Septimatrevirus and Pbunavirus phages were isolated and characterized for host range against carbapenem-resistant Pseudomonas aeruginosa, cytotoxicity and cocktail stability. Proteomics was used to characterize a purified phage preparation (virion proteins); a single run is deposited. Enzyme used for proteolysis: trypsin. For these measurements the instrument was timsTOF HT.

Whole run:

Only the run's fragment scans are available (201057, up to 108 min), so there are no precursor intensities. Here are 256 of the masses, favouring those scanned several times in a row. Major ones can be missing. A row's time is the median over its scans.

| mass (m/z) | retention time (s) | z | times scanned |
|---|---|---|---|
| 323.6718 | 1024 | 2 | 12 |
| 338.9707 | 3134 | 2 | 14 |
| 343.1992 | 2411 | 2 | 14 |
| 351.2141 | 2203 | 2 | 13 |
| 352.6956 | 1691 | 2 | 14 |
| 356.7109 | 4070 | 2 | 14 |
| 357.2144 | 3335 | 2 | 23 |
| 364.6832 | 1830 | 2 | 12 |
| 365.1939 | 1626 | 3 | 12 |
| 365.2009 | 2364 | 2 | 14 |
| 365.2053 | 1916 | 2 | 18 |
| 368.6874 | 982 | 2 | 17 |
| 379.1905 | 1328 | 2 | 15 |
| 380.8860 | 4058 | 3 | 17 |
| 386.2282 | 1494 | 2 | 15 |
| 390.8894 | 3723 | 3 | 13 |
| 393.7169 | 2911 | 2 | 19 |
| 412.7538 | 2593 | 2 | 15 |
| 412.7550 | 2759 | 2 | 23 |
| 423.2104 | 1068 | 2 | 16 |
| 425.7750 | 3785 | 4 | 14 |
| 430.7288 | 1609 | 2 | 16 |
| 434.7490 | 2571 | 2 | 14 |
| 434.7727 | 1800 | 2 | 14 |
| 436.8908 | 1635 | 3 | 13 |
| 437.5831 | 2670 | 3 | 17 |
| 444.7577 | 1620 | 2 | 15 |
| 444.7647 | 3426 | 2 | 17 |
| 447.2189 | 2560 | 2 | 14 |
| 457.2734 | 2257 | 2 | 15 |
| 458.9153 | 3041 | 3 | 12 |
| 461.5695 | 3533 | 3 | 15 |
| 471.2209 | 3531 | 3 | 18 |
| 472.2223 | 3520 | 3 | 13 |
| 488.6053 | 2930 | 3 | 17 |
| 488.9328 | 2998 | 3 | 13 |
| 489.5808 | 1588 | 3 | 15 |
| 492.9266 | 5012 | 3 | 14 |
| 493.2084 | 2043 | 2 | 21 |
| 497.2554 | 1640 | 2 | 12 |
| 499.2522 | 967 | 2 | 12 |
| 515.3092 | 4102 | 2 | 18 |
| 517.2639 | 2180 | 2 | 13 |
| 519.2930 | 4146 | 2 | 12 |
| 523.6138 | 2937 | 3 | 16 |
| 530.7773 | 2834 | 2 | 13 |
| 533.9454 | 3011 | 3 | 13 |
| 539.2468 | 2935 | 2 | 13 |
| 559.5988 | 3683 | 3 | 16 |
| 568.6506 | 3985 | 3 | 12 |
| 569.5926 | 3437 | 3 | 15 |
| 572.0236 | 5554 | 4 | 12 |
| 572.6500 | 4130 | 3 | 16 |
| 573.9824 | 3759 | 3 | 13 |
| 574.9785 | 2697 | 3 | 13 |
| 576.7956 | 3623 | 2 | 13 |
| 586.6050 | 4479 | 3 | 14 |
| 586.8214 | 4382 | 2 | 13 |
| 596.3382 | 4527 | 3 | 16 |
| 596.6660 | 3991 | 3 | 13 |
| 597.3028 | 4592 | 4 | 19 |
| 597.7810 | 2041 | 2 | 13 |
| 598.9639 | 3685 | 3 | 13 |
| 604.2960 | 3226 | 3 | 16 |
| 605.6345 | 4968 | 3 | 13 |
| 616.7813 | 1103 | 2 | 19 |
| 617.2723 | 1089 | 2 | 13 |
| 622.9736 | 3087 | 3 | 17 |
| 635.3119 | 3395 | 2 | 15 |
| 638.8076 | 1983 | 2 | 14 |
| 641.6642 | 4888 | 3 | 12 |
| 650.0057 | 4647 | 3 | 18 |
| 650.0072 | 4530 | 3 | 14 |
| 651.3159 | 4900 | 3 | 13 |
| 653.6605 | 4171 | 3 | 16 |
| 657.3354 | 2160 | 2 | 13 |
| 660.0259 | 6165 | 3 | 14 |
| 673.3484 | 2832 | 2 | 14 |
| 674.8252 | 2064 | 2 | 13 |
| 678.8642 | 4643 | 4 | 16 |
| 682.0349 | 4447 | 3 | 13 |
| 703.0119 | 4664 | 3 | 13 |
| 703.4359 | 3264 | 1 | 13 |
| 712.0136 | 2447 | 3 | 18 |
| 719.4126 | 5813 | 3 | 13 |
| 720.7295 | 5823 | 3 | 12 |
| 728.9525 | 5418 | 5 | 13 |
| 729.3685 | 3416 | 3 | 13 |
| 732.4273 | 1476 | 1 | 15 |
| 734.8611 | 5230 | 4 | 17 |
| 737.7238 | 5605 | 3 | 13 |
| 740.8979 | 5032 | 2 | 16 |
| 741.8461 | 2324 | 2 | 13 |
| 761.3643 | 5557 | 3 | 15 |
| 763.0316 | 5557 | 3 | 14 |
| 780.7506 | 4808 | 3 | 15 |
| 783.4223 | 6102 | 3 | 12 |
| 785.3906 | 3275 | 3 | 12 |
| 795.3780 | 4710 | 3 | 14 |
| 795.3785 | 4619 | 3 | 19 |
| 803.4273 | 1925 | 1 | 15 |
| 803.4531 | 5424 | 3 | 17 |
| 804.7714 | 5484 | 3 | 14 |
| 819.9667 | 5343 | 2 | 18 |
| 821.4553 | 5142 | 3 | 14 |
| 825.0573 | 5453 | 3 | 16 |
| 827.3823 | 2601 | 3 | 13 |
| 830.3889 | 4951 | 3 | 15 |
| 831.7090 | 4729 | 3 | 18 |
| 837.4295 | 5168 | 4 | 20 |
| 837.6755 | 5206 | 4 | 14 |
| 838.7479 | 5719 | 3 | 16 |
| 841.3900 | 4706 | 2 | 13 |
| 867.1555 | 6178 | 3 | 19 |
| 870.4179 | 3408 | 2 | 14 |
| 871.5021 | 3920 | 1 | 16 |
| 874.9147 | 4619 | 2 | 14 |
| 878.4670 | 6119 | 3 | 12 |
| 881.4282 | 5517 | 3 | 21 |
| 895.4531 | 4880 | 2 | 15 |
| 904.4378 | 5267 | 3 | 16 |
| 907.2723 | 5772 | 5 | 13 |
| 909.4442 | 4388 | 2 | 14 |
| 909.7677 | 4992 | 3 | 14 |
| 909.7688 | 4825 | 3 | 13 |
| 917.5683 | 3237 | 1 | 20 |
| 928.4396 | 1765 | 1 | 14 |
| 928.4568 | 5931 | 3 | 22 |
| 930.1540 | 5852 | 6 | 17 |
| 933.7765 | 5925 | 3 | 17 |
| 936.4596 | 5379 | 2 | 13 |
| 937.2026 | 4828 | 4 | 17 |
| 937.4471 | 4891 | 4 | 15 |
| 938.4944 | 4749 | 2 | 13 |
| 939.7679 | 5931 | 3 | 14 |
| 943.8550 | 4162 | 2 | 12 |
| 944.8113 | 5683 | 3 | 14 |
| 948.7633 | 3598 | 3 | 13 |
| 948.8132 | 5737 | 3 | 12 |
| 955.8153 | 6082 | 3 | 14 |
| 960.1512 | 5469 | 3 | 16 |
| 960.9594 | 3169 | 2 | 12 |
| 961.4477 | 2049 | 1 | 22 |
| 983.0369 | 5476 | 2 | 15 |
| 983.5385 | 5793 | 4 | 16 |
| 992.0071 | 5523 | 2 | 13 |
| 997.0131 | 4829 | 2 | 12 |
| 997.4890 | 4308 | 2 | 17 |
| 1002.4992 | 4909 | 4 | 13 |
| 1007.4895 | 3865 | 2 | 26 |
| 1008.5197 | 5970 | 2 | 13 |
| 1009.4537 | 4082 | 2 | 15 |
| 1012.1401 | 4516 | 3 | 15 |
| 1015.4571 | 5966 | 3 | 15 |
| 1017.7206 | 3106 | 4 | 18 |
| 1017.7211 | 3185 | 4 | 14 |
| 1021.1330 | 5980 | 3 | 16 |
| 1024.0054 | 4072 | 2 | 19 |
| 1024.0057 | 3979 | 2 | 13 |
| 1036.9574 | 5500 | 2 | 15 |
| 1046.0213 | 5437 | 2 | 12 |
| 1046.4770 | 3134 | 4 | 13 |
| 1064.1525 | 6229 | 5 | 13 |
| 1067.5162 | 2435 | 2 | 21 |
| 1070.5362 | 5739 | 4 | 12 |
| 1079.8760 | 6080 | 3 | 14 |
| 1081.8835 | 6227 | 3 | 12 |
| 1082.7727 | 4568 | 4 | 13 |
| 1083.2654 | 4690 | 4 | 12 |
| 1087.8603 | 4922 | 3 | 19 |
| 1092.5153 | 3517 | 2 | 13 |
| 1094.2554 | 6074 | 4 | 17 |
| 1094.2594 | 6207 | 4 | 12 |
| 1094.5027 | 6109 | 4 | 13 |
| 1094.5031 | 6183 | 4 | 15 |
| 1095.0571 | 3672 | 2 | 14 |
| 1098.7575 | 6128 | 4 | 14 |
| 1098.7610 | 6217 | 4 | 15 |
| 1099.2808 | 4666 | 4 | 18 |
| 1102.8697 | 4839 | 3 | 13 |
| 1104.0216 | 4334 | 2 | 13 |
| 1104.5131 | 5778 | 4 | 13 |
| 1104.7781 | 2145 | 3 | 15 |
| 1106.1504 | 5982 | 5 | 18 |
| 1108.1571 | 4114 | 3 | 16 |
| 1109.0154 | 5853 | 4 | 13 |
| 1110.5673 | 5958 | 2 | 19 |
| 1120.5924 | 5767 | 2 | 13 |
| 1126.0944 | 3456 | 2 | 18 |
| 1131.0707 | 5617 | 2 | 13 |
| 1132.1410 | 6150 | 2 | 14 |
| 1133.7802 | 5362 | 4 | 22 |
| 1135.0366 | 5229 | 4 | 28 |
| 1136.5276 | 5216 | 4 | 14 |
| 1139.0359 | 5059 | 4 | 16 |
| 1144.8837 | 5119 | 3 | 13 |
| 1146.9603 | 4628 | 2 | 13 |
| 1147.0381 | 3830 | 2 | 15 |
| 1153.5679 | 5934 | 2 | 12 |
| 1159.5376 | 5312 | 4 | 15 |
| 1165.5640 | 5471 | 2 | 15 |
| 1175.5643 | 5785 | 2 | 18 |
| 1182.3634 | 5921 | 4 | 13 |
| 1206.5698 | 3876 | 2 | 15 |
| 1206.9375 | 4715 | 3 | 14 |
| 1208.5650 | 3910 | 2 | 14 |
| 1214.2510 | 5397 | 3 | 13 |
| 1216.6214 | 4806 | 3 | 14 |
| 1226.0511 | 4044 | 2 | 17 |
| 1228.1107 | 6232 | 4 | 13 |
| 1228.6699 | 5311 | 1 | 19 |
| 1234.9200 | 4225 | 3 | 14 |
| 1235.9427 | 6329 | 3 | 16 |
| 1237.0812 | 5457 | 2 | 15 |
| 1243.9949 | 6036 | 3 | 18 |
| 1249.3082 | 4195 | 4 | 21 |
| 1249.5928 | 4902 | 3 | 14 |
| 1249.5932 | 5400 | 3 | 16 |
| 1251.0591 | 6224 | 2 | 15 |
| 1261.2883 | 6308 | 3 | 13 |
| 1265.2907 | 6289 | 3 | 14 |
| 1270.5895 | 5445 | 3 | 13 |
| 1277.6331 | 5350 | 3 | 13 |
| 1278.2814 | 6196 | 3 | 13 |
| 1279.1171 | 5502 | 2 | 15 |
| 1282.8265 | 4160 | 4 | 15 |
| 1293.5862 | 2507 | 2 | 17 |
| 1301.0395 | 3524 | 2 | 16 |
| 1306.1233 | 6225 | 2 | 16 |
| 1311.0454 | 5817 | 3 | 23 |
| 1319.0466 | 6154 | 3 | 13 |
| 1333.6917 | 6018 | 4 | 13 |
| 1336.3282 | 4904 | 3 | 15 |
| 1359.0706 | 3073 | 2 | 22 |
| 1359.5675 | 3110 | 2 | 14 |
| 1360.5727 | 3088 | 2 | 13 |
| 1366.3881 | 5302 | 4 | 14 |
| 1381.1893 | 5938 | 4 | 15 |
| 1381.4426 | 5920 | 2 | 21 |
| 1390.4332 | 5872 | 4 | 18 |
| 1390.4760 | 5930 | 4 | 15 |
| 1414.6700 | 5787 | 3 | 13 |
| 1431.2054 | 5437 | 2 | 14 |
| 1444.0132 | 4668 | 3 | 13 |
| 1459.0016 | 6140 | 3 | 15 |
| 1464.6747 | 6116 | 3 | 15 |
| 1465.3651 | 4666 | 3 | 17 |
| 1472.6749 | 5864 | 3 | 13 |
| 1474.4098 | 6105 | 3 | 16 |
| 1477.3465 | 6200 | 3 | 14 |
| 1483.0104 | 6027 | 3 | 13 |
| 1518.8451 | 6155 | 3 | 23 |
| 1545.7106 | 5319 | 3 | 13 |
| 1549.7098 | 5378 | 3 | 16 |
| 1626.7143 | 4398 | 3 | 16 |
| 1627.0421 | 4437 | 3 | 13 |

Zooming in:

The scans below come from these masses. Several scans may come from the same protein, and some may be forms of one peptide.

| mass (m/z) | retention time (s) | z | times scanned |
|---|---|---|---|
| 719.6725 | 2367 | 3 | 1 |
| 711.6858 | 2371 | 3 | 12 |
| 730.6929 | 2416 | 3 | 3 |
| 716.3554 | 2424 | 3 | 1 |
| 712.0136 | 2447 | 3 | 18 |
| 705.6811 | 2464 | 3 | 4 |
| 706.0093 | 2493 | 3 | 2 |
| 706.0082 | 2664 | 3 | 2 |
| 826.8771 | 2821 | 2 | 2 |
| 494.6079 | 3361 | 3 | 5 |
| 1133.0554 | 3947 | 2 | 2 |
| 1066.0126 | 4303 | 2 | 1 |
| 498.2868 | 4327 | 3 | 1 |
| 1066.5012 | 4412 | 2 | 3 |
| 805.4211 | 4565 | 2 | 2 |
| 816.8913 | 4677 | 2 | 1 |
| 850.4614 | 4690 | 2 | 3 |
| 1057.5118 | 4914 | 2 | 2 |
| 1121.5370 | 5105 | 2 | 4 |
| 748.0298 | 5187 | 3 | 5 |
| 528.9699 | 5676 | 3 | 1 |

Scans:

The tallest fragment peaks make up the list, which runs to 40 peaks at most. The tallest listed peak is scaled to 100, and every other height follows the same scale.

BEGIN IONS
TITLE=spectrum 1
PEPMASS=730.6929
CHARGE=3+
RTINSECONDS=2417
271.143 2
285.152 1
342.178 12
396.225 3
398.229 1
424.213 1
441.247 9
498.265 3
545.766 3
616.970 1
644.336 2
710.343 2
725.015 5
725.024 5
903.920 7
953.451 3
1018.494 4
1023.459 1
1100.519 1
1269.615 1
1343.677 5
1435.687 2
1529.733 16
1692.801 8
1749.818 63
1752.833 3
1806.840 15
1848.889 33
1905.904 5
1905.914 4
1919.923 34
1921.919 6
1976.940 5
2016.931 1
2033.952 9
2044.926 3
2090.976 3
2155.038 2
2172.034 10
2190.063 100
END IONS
Ion assignments: 2190.063 = precursor, 1749.818 = y17, 1919.923 = y19, 1848.889 = y18, 1529.733 = y15, 342.178 = b3, 2033.952 = y20, 441.247 = b4, 1692.801 = y16, 1343.677 = y13, 725.015 = precursor-NH3+++, 545.766 = b10++, 498.265 = b5, 271.143 = b2, 424.213 = b4-NH3, 1100.519 = y11, 616.970 = y18+++, 1269.615 = b12-NH3, 2016.931 = y20-NH3
Top hit: (+57.02)-VNAVGYGESRPVADNATAEGR, 0.35 / something unlisted, 0.65

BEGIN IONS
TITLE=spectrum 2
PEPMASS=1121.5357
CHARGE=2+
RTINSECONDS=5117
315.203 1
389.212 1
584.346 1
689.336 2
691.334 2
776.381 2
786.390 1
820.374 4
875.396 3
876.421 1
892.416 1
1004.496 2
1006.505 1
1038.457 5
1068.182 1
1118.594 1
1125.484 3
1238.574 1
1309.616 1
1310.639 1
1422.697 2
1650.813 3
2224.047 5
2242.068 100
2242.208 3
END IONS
Ion assignments: 2242.068 = precursor, 1038.457 = y8, 820.374 = b7, 1650.813 = y14, 875.396 = y7, 1125.484 = y9, 691.334 = b6, 1422.697 = y12, 1004.496 = b9, 776.381 = y13++, 689.336 = y5, 1309.616 = y11, 1238.574 = y10, 389.212 = y3
Top hit: FLTDDVELALSYGEYHDVR, 0.99

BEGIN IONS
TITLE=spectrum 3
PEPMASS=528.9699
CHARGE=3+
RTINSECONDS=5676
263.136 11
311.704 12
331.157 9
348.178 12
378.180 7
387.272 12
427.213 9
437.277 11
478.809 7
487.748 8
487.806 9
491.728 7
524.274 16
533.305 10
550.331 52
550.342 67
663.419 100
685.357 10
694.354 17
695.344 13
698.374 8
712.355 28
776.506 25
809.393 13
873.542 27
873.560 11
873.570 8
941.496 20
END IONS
Ion assignments: 663.419 = y5, 550.331 = y4, 712.355 = b7, 776.506 = y6, 694.354 = b7-H2O, 524.274 = int(PDTPL), 809.393 = b8, 387.272 = y3, 437.277 = y7++, 873.560 = y7, 533.305 = y4-NH3, 487.806 = y8++, 478.809 = y8-H2O++
Top hit: LDVAPDTPLLYVLR, 0.90

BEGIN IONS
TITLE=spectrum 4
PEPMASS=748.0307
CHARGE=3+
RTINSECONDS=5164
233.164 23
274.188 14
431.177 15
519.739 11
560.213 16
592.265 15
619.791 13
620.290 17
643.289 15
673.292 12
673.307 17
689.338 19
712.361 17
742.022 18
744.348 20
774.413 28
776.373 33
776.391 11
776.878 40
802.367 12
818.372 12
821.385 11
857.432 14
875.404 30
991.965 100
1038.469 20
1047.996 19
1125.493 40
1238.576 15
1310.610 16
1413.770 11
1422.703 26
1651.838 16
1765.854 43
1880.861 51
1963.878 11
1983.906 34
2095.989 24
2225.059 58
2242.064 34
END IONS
The same neutral mass as scan 2, in a different charge state. The peaks in common include that scan's y5, y7, y8, y9, y10, y12 and y13++.
Ion assignments: 1880.861 = y16, 1765.854 = y15, 776.878 = y13++ isotope, 1125.493 = y9, 2242.064 = precursor, 776.373 = y13++, 875.404 = y7, 1422.703 = y12, 233.164 = a2, 1038.469 = y8, 689.338 = y5, 1047.996 = y18++, 742.022 = precursor-H2O+++, 673.307 = b6-H2O, 620.290 = y10++ isotope, 431.177 = int(TDDV), 592.265 = b5, 1238.576 = y10, 274.188 = y2, 619.791 = y10++, 818.372 = y6, 802.367 = b7-H2O, 519.739 = y8++, 1963.878 = y17-H2O
Top hit: FLTDDVELALSYGEYHDVR, 0.99

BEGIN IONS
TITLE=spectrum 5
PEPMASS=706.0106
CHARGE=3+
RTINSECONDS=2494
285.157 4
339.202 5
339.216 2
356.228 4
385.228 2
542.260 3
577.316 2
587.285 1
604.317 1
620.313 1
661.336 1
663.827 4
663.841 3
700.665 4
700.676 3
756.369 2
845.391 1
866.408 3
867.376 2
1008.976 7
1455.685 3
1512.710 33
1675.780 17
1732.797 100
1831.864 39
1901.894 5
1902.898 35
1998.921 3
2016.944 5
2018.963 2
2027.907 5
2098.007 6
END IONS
Ion assignments: 1732.797 = y17, 1831.864 = y18, 1902.898 = y19, 1512.710 = b15, 1675.780 = y16, 1008.976 = y20++, 2016.944 = y20, 285.157 = b3, 663.827 = y13++, 542.260 = y11++, 1998.921 = y20-H2O, 1455.685 = y14, 587.285 = b6-NH3, 620.313 = y12++, 661.336 = b7, 604.317 = b6
Top hit: VNAVGYGESRPVADN(-17.03)ATAEGR, 0.45 / something unlisted, 0.55

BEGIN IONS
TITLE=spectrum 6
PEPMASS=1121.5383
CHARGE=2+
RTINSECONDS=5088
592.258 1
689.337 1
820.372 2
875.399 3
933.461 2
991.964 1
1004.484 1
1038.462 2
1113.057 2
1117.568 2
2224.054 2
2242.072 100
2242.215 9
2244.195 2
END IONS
The same precursor as scan 2 and at about the same time. Shared peaks include scan 2's b7, b9, y5, y7 and y8.
Ion assignments: 2242.072 = precursor, 875.399 = y7, 933.461 = b8, 820.372 = b7, 1117.568 = b10, 1038.462 = y8, 592.258 = b5, 1004.484 = b9, 689.337 = y5
Top hit: FLTDDVELALSYGEYHDVR, 0.90

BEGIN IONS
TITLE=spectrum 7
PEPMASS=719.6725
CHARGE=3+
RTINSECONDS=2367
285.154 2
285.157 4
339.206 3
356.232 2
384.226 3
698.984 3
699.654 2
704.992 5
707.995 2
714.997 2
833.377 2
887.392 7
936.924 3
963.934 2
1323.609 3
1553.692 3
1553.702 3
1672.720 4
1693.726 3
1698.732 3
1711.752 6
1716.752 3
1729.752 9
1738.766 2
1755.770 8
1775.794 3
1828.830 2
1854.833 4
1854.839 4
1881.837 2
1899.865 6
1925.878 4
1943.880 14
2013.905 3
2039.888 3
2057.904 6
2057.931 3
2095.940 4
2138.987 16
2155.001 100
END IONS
Ion assignments: 1943.880 = y19, 1755.770 = y17-H2O, 887.392 = y17++, 285.157 = b3, 1925.878 = b19, 1854.833 = y18-H2O, 936.924 = y18++, 2057.931 = y20, 1716.752 = y16, 384.226 = b4, 1553.692 = b15, 2039.888 = y20-H2O, 1698.732 = y16-H2O, 963.934 = y19-NH3++, 356.232 = a4, 833.377 = y8
Top hit: VNAVGYGESRPVADNATAEGR with an aluminium ion in place of three protons (+23.958 Da); the site is not settled, 0.40 / something unlisted, 0.60

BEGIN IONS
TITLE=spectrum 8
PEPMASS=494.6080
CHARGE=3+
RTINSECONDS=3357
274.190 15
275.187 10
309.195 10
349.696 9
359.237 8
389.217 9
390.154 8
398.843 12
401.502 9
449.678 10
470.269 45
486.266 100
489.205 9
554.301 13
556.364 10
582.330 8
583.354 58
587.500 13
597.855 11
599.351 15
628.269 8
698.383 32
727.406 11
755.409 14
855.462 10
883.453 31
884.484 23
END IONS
Ion assignments: 486.266 = y4, 583.354 = b5, 470.269 = b4, 698.383 = b6, 883.453 = b8, 599.351 = y5, 274.190 = y2, 755.409 = b7, 727.406 = y6, 349.696 = b6++, 389.217 = y3, 582.330 = y5-NH3
Top hit: RLAELN(+0.98)GQLPDVR, 0.99

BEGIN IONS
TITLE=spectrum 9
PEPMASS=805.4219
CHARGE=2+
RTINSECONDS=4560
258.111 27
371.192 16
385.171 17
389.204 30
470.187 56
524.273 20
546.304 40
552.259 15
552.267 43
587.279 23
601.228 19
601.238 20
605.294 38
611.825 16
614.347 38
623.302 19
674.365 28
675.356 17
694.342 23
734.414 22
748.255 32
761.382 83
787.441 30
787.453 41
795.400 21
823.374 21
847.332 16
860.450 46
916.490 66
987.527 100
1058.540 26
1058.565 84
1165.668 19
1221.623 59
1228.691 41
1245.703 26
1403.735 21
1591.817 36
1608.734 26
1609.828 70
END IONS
Ion assignments: 987.527 = y8, 1058.565 = y9, 1609.828 = precursor, 916.490 = y7, 1221.623 = y10, 552.267 = b5, 546.304 = y4, 605.294 = b6-H2O, 787.441 = y6, 389.204 = b4, 674.365 = y5, 258.111 = b3-H2O, 694.342 = b7, 1403.735 = y12-H2O, 524.273 = a5, 623.302 = b6, 371.192 = b4-H2O
Top hit: TSSLYAAELQNVWK, 0.99

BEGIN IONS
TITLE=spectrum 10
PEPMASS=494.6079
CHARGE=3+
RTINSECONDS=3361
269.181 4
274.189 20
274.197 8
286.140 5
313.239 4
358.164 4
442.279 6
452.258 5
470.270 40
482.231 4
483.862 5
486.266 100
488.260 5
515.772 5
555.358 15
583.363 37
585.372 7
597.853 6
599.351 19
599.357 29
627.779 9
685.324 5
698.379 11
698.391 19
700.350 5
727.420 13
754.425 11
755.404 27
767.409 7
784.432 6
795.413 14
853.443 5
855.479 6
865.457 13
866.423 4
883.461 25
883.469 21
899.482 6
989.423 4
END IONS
Same precursor as scan 8 and at about the same time. The peaks in common include scan 8's b5, b6, b7, b8, y2, y4, y5 and y6.
Ion assignments: 486.266 = y4, 470.270 = b4, 583.363 = b5, 755.404 = b7, 883.461 = b8, 274.189 = y2, 599.351 = y5, 555.358 = a5, 727.420 = y6, 865.457 = b8-H2O, 698.379 = b6, 767.409 = y7-NH3, 784.432 = y7, 442.279 = a4, 452.258 = b4-H2O, 286.140 = int(LN(+0.98)G), 313.239 = a3, 866.423 = b8-NH3
Top hit: RLAELN(+0.98)GQLPDVR, 0.99

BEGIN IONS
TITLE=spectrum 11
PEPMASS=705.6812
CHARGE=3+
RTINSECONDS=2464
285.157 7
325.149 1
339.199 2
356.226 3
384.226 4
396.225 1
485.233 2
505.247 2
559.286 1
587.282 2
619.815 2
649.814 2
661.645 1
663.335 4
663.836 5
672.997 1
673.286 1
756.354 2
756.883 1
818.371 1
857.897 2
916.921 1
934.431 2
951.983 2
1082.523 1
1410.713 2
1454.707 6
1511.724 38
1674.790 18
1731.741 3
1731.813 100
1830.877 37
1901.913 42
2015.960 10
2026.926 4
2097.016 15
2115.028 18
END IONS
Ion assignments: 1731.813 = y17, 1901.913 = y19, 1511.724 = b15, 1830.877 = y18, 1674.790 = y16, 2115.028 = precursor, 2015.960 = y20, 285.157 = b3, 1454.707 = y14, 663.836 = y13++ isotope, 663.335 = y13++, 384.226 = b4, 587.282 = b6-NH3, 619.815 = y12++, 857.897 = y17-NH3++, 1082.523 = y11
Top hit: VNAVGYGESRPVAD(-18.01)NATAEGR, 0.35 / VNAVGYGESRPVADNAT(-18.01)AEGR, 0.35 / VNAVGYGESRPVADNATAE(-18.01)GR, 0.15 / something unlisted, 0.15
Localization is not certain.

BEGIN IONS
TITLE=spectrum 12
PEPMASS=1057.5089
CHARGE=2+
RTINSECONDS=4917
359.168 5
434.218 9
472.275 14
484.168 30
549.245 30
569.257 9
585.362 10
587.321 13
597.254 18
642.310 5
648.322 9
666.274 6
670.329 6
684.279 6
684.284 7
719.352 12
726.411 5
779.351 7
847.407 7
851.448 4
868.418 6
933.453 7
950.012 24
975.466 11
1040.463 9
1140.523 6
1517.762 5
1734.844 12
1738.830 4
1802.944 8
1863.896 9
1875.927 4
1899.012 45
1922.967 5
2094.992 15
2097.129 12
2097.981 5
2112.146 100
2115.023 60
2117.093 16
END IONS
Ion assignments: 549.245 = y4, 484.168 = b5, 597.254 = b6, 719.352 = y6, 975.466 = y8, 434.218 = y3, 648.322 = y5, 1040.463 = b10, 569.257 = a6, 779.351 = b8-H2O, 847.407 = y7, 684.284 = b7, 666.274 = b7-H2O, 1517.762 = y13
Top hit: VN(-17.03)GDDISLNEVQQAVDMQR, 0.35 / something unlisted, 0.65

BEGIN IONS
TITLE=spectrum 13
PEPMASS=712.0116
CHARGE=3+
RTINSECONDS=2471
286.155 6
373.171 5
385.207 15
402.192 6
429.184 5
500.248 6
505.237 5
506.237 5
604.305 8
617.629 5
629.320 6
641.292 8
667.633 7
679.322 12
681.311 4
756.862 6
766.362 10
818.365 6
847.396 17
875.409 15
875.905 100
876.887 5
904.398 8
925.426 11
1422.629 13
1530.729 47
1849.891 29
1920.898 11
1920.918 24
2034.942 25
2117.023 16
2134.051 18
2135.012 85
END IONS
Ion assignments: 875.905 = y17++, 1530.729 = b15, 1849.891 = y18, 2034.942 = y20, 847.396 = y16++, 1920.898 = y19, 925.426 = y18++, 604.305 = b6, 756.862 = b15-H2O++, 629.320 = y12++, 373.171 = int(ATAE)
Top hit: VNAVGYGESRPVADN(+0.98)ATAEGR, 0.35 / something unlisted, 0.65

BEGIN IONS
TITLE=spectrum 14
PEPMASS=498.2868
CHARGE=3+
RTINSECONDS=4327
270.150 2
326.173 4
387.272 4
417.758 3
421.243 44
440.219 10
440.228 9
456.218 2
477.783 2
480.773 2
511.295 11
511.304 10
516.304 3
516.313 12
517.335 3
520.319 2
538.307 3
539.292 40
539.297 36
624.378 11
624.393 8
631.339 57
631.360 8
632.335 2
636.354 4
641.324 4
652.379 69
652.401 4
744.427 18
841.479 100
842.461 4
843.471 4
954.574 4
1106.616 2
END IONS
Ion assignments: 841.479 = y7, 652.379 = b6, 631.339 = y5, 421.243 = y7++, 539.292 = b5, 744.427 = y6, 516.313 = y4, 440.228 = b4, 387.272 = y3, 954.574 = y8, 326.173 = int(PLD), 477.783 = y8++, 270.150 = b5++
Top hit: RPEGVLPLDELVR, 0.99

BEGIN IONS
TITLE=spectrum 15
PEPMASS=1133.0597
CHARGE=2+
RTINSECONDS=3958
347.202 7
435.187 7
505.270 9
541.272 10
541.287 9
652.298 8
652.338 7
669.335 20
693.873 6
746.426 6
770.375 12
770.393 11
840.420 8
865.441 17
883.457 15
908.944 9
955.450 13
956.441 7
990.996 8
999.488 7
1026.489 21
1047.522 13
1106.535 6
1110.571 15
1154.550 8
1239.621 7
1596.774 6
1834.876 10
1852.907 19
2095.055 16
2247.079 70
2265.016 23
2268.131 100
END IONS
Ion assignments: 1026.489 = y10, 669.335 = b6, 1852.907 = y17, 865.441 = b8-H2O, 883.457 = b8, 955.450 = y9, 1047.522 = y19++, 770.375 = b7, 1834.876 = y17-H2O, 541.272 = b5, 505.270 = y5, 652.298 = b6-NH3, 990.996 = y18++, 840.420 = y8, 1154.550 = y11, 347.202 = y3, 1239.621 = b11, 652.338 = y6, 1596.774 = y15
Top hit: GNLQQQTLDLQADSTFASTAR, 0.99

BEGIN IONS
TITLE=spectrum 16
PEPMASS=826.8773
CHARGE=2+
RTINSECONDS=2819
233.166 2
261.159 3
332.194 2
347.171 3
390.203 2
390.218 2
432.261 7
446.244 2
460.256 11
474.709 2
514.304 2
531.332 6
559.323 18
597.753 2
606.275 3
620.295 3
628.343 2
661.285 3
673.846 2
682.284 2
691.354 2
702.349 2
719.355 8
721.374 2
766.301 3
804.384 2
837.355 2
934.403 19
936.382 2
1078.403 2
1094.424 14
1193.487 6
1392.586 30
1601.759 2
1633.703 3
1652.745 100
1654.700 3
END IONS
Ion assignments: 1652.745 = precursor, 1392.586 = y13, 934.403 = y8, 559.323 = b6, 1094.424 = y9, 460.256 = b5, 719.355 = b7, 432.261 = a5, 1193.487 = y10, 531.332 = a6, 661.285 = y12++, 766.301 = y6, 261.159 = b2, 606.275 = y5, 390.203 = y3, 233.166 = a2, 837.355 = y7, 332.194 = b3
Top hit: FIAGAVC(+57.02)PAC(+57.02)SEQDK, 0.99

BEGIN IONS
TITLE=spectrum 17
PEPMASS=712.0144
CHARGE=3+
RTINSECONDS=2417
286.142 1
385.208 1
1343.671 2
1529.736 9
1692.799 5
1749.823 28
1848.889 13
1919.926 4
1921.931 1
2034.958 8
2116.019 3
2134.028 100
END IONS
Ion assignments: 2134.028 = precursor, 1749.823 = y17, 1848.889 = y18, 1529.736 = y15, 2034.958 = y20, 1692.799 = y16, 1919.926 = y19, 1343.671 = y13, 286.142 = b3, 385.208 = b4
Top hit: VN(+0.98)AVGYGESRPVADNATAEGR, 0.85 / something unlisted, 0.15

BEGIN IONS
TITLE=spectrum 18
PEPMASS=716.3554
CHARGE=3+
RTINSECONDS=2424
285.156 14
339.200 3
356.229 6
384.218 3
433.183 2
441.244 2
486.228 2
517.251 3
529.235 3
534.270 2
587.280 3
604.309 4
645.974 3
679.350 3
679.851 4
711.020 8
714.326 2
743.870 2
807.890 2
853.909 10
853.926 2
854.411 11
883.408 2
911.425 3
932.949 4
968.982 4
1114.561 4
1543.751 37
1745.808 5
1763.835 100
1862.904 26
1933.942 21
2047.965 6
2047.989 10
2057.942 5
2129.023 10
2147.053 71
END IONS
Ion assignments: no ion series assigned
Top hit: no reliable match

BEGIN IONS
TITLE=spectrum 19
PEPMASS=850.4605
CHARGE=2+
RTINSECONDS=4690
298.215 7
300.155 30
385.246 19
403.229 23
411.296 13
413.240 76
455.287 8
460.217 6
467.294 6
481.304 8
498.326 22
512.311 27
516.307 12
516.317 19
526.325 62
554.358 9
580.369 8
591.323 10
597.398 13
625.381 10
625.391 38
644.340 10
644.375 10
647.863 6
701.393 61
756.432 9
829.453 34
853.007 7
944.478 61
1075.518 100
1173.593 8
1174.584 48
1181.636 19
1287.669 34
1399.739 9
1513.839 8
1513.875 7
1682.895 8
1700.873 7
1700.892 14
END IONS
Ion assignments: 1075.518 = y9, 413.240 = b4, 526.325 = b5, 944.478 = y8, 701.393 = y6, 1174.584 = y10, 625.391 = b6, 1287.669 = y11, 829.453 = y7, 300.155 = b3, 403.229 = y3, 498.326 = a5, 516.317 = y4, 385.246 = a4, 597.398 = a6, 644.340 = y11++, 644.375 = y5, 756.432 = b7, 1513.839 = y13, 455.287 = int(DLIL)
Top hit: ADLILVMDQGQIVER, 0.99

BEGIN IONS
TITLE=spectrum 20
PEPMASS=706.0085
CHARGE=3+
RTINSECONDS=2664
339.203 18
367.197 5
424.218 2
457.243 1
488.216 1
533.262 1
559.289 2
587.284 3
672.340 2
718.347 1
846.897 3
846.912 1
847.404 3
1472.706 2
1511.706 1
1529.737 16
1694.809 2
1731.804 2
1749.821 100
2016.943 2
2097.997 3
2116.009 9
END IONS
Ion assignments: 1749.821 = y17, 339.203 = a4, 1529.737 = y15, 2116.009 = precursor, 367.197 = b4, 847.404 = y16++ isotope, 846.897 = y16++, 587.284 = b6, 672.340 = y13++, 1731.804 = y17-H2O, 559.289 = a6, 424.218 = b5, 1472.706 = y14, 2016.943 = y20, 718.347 = y7, 1511.706 = y15-H2O, 533.262 = y5
Top hit: VN(-17.03)AVGYGESRPVADNATAEGR, 0.35 / something unlisted, 0.65

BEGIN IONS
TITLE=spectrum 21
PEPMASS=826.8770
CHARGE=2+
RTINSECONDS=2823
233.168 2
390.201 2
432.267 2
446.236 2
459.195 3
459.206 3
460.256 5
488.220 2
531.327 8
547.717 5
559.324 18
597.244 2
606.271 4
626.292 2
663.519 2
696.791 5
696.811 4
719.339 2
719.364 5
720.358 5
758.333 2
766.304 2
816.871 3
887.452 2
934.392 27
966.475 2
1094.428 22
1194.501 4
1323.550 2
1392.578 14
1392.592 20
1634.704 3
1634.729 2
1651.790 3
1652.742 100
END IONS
The same precursor as scan 16 and at about the same time. The peaks in common include that scan's b6, b7, y3, y5, y6, y8, y9 and y13.
Ion assignments: 1652.742 = precursor, 934.392 = y8, 1094.428 = y9, 1392.592 = y13, 559.324 = b6, 531.327 = a6, 696.791 = y13++, 460.256 = b5, 719.364 = b7, 547.717 = y9++, 606.271 = y5, 459.195 = y8-NH3++, 390.201 = y3, 233.168 = a2, 766.304 = y6, 597.244 = y10++, 887.452 = b9
Top hit: FIAGAVC(+57.02)PAC(+57.02)SEQDK, 0.99

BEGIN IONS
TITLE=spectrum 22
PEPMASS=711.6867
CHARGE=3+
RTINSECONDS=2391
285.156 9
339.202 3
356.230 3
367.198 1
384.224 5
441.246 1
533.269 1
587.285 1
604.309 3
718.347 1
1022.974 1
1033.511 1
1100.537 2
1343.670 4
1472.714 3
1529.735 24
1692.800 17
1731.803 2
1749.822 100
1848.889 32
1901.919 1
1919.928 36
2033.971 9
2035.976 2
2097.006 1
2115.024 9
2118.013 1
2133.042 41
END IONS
Relative to scan 17, this peptide measures about 0.98 Da lighter. The peaks in common include scan 17's y13, y16, y17, y18 and y19. Shifted by that mass: that scan's b3 to 285.156, b4 to 384.224, y20 to 2033.971.
Ion assignments: 1749.822 = y17, 2133.042 = precursor, 1919.928 = y19, 1848.889 = y18, 1529.735 = b15, 1692.800 = y16, 285.156 = b3, 2033.971 = y20, 384.224 = b4, 1343.670 = y13, 1472.714 = y14, 356.230 = a4, 604.309 = b6, 1731.803 = y17-H2O, 1100.537 = y11, 718.347 = y7, 1033.511 = b10, 587.285 = b6-NH3, 441.246 = b5, 367.198 = b4-NH3, 1901.919 = b19, 533.269 = y5
Top hit: VNAVGYGESRPVADNATAEGR, 0.99

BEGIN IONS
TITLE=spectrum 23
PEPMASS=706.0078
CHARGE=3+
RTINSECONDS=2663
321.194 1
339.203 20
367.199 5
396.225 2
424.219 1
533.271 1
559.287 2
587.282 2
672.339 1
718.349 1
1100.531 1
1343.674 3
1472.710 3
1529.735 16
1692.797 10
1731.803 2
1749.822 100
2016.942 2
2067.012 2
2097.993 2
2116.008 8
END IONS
Ion assignments: 1749.822 = y17, 339.203 = a4, 1529.735 = y15, 1692.797 = y16, 2116.008 = precursor, 367.199 = b4, 1472.710 = y14, 1343.674 = y13, 1731.803 = y17-H2O, 587.282 = b6, 559.287 = a6, 2016.942 = y20, 396.225 = a5, 424.219 = b5, 718.349 = y7, 672.339 = y13++, 533.271 = y5, 1100.531 = y11
Top hit: VN(-17.03)AVGYGESRPVADNATAEGR, 0.35 / something unlisted, 0.65

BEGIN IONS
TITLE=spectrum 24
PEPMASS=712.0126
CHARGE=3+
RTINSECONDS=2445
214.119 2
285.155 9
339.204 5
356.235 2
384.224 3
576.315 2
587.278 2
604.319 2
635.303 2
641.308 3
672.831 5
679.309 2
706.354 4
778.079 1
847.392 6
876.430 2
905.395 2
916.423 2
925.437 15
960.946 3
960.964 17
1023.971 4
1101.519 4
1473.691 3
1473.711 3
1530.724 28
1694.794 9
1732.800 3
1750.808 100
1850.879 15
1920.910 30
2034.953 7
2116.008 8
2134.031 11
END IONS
Against scan 22, the neutral mass is about 0.98 Da heavier. The peaks in common include that scan's b3, b4 and b6. Shifted by that mass: scan 22's b15 to 1530.724, y11 to 1101.519, y14 to 1473.691, y17 to 1750.808, y19 to 1920.910.
Ion assignments: 1750.808 = y17, 1920.910 = y19, 1530.724 = b15, 960.964 = y19++, 925.437 = y18++, 2134.031 = precursor, 285.155 = b3, 2034.953 = y20, 847.392 = y16++, 672.831 = y13++, 1101.519 = y11, 1473.691 = y14, 1732.800 = y17-H2O, 384.224 = b4, 576.315 = a6, 604.319 = b6, 214.119 = b2, 587.278 = b6-NH3, 905.395 = y9, 916.423 = y18-H2O++
Top hit: VNAVGYGESRPVADN(+0.98)ATAEGR, 0.85 / something unlisted, 0.15

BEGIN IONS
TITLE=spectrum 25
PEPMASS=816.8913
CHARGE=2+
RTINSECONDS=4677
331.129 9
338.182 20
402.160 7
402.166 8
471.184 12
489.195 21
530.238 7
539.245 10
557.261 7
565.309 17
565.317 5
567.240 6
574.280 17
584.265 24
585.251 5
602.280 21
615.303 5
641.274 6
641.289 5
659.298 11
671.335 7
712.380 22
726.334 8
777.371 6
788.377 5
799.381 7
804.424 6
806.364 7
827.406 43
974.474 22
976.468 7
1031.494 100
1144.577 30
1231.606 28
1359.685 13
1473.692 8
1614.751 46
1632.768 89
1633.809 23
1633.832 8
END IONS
Ion assignments: 1031.494 = y8, 1632.768 = precursor, 827.406 = y6, 1144.577 = y9, 1231.606 = y10, 584.265 = b6-H2O, 712.380 = y5, 974.474 = y7, 602.280 = b6, 489.195 = b5, 338.182 = y2, 565.309 = y4, 574.280 = a6, 1359.685 = y11, 471.184 = b5-H2O, 659.298 = b7, 671.335 = y11-H2O++, 806.364 = b8, 402.160 = b4, 641.289 = b7-H2O, 585.251 = b6-NH3
Top hit: ASDQSLGFDFNIYR, 0.99

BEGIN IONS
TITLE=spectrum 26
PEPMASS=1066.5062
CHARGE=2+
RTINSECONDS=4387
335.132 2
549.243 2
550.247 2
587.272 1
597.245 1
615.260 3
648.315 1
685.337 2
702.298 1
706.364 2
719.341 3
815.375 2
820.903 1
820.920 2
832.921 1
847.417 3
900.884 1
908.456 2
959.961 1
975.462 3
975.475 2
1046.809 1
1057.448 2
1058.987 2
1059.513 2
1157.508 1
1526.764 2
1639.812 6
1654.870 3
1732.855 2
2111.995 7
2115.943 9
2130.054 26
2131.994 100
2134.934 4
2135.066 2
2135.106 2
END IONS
Ion assignments: 2131.994 = precursor, 719.341 = y6, 847.417 = y7, 975.462 = y8, 615.260 = b6, 549.243 = y4, 815.375 = b8, 648.315 = y5, 702.298 = b7, 597.245 = b6-H2O
Top hit: VN(+0.98)GDDISLNEVQQAVDMQR, 0.80 / something unlisted, 0.20

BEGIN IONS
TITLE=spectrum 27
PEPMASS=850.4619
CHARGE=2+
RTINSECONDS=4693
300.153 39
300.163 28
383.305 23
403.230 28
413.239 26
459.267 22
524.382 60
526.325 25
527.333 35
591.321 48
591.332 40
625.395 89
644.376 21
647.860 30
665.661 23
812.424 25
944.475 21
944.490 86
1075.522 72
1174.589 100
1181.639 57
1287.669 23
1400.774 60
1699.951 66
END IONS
Same precursor as scan 19 and at about the same time. Shared peaks include scan 19's b5, b6, y3, y5, y8, y9, y10 and y11.
Ion assignments: 1174.589 = y10, 625.395 = b6, 1075.522 = y9, 1400.774 = y12, 300.153 = b3, 403.230 = y3, 413.239 = b4, 526.325 = b5, 812.424 = y7-NH3, 1287.669 = y11, 944.475 = y8, 644.376 = y5
Top hit: ADLILVMDQGQIVER, 0.99

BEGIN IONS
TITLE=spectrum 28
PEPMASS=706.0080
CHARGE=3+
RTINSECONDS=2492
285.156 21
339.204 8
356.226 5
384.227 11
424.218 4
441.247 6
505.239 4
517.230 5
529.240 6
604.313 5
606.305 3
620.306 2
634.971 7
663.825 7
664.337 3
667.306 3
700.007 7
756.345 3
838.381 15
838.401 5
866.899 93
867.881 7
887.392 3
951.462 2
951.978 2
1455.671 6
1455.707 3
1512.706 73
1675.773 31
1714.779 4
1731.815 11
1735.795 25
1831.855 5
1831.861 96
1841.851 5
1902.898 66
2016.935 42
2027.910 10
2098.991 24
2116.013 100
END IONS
Against scan 22, the neutral mass is about 17.04 Da lighter. The peaks in common include that scan's b3, b4, b5 and b6. Shifted by that mass: scan 22's b15 to 1512.706, y14 to 1455.671, y16 to 1675.773, y18 to 1831.855, y19 to 1902.898.
Ion assignments: 2116.013 = precursor, 866.899 = y17++, 1512.706 = b15, 1902.898 = y19, 2016.935 = y20, 1675.773 = y16, 285.156 = b3, 838.381 = y16++, 384.227 = b4, 700.007 = precursor-H2O+++, 663.825 = y13++, 634.971 = y19+++, 1455.671 = y14, 441.247 = b5, 1831.855 = y18, 604.313 = b6, 1714.779 = y17-H2O, 424.218 = b5-NH3, 606.305 = b12-H2O++, 887.392 = y9, 620.306 = y12++
Top hit: VNAVGYGESRPVADN(-17.03)ATAEGR, 0.60 / something unlisted, 0.40

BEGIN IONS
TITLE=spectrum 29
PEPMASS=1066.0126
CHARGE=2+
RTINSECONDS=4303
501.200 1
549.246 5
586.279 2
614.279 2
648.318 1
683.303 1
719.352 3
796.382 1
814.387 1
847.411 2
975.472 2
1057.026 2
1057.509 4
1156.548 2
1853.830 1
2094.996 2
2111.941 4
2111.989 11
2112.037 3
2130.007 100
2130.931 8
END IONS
Ion assignments: 549.246 = y4, 1057.509 = precursor-NH3++, 719.352 = y6, 614.279 = b6, 1156.548 = b11, 975.472 = y8, 847.411 = y7, 648.318 = y5, 501.200 = b5, 683.303 = b7-H2O, 814.387 = b8, 796.382 = b8-H2O
Top hit: VNGDDISLNEVQQAVDMQR, 0.90

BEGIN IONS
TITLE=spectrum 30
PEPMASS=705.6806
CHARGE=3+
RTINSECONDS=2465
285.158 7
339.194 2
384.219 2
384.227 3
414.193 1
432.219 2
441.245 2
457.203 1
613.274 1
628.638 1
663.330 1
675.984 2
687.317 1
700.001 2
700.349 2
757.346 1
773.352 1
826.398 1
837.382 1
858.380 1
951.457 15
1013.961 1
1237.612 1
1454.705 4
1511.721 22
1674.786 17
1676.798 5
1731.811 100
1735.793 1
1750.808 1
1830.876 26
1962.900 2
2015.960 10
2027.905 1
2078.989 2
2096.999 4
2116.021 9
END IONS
Ion assignments: 1731.811 = y17, 1830.876 = y18, 1511.721 = y15, 1674.786 = y16, 951.457 = y19++, 2015.960 = y20, 285.158 = b3, 1454.705 = y14, 384.227 = b4, 700.001 = precursor-NH3+++, 441.245 = b5, 700.349 = y7, 432.219 = y4, 663.330 = y13++, 773.352 = b8-NH3
Top hit: VNAVGYGESRPVADNAT(-18.01)AEGR, 0.30 / something unlisted, 0.70

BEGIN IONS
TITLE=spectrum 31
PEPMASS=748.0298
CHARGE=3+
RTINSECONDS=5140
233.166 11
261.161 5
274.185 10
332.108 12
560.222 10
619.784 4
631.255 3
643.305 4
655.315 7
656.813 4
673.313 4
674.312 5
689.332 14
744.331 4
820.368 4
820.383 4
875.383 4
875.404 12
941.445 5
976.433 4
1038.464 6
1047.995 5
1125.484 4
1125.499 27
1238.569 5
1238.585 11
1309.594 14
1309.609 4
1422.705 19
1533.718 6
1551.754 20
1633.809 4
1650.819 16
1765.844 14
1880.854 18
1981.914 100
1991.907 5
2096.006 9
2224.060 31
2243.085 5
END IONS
The same precursor as scan 4 and at about the same time. Recurring here: scan 4's y8, y9, y10, y10++, y12, y15, y16 and y18++.
Ion assignments: 1981.914 = y17, 1125.499 = y9, 1551.754 = y13, 1422.705 = y12, 1880.854 = y16, 1650.819 = y14, 689.332 = y5, 1765.844 = y15, 332.108 = int(TDD), 875.404 = y7, 1238.585 = y10, 233.166 = a2, 274.185 = y2, 655.315 = y11++, 1038.464 = y8, 1533.718 = y13-H2O, 261.161 = b2, 1047.995 = y18++, 820.368 = b7, 673.313 = b6-H2O, 1309.609 = y11, 1633.809 = y14-NH3, 619.784 = y10++
Top hit: FLTDDVELALSYGEYHDVR, 0.99

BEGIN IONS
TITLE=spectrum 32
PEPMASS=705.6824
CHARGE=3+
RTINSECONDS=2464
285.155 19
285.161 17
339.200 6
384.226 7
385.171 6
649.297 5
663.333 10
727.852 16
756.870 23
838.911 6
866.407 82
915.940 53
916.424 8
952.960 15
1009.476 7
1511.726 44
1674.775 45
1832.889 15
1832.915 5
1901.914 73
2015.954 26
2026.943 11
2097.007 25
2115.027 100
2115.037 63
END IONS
Ion assignments: 2115.027 = precursor, 866.407 = y17++, 1901.914 = y19, 915.940 = y18++, 1674.775 = y16, 1511.726 = y15, 2015.954 = y20, 285.155 = b3, 727.852 = y14++, 663.333 = y13++, 384.226 = b4
Top hit: VNAVGYGESRPVADNAT(-18.01)AEGR, 0.10 / VNAVGYGESRPVAD(-18.01)NATAEGR, 0.10 / VNAVGYGES(-18.01)RPVADNATAEGR, 0.10 / VNAVGYGESRPVADNATAE(-18.01)GR, 0.05 / something unlisted, 0.65
Localization is not certain.

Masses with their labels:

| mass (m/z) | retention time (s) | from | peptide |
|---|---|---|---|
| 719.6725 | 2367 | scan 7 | VNAVGYGESRPVADNATAEGR with an aluminium ion in place of three protons (+23.958 Da) (unlocalised) (only a guess) |
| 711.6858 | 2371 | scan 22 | VNAVGYGESRPVADNATAEGR |
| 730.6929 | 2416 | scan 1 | (+57.02)-VNAVGYGESRPVADNATAEGR (only a guess) |
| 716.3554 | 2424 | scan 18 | unknown |
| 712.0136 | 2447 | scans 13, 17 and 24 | VN(+0.98)AVGYGESRPVADNATAEGR |
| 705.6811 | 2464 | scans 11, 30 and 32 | VNAVGYGESRPVAD(-18.01)NATAEGR (site uncertain) |
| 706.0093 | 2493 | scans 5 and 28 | VNAVGYGESRPVADN(-17.03)ATAEGR (uncertain) |
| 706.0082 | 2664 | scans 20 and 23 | VN(-17.03)AVGYGESRPVADNATAEGR (only a guess) |
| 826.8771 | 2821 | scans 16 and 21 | FIAGAVC(+57.02)PAC(+57.02)SEQDK |
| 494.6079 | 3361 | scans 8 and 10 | RLAELN(+0.98)GQLPDVR |
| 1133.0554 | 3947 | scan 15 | GNLQQQTLDLQADSTFASTAR |
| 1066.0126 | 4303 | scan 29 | VNGDDISLNEVQQAVDMQR |
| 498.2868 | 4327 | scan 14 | RPEGVLPLDELVR |
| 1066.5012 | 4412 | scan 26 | VN(+0.98)GDDISLNEVQQAVDMQR (uncertain) |
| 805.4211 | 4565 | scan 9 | TSSLYAAELQNVWK |
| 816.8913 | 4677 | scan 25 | ASDQSLGFDFNIYR |
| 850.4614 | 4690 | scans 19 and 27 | ADLILVMDQGQIVER |
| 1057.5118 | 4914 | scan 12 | VN(-17.03)GDDISLNEVQQAVDMQR (only a guess) |
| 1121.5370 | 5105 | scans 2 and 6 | FLTDDVELALSYGEYHDVR |
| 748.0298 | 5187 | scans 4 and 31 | FLTDDVELALSYGEYHDVR |
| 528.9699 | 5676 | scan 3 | LDVAPDTPLLYVLR |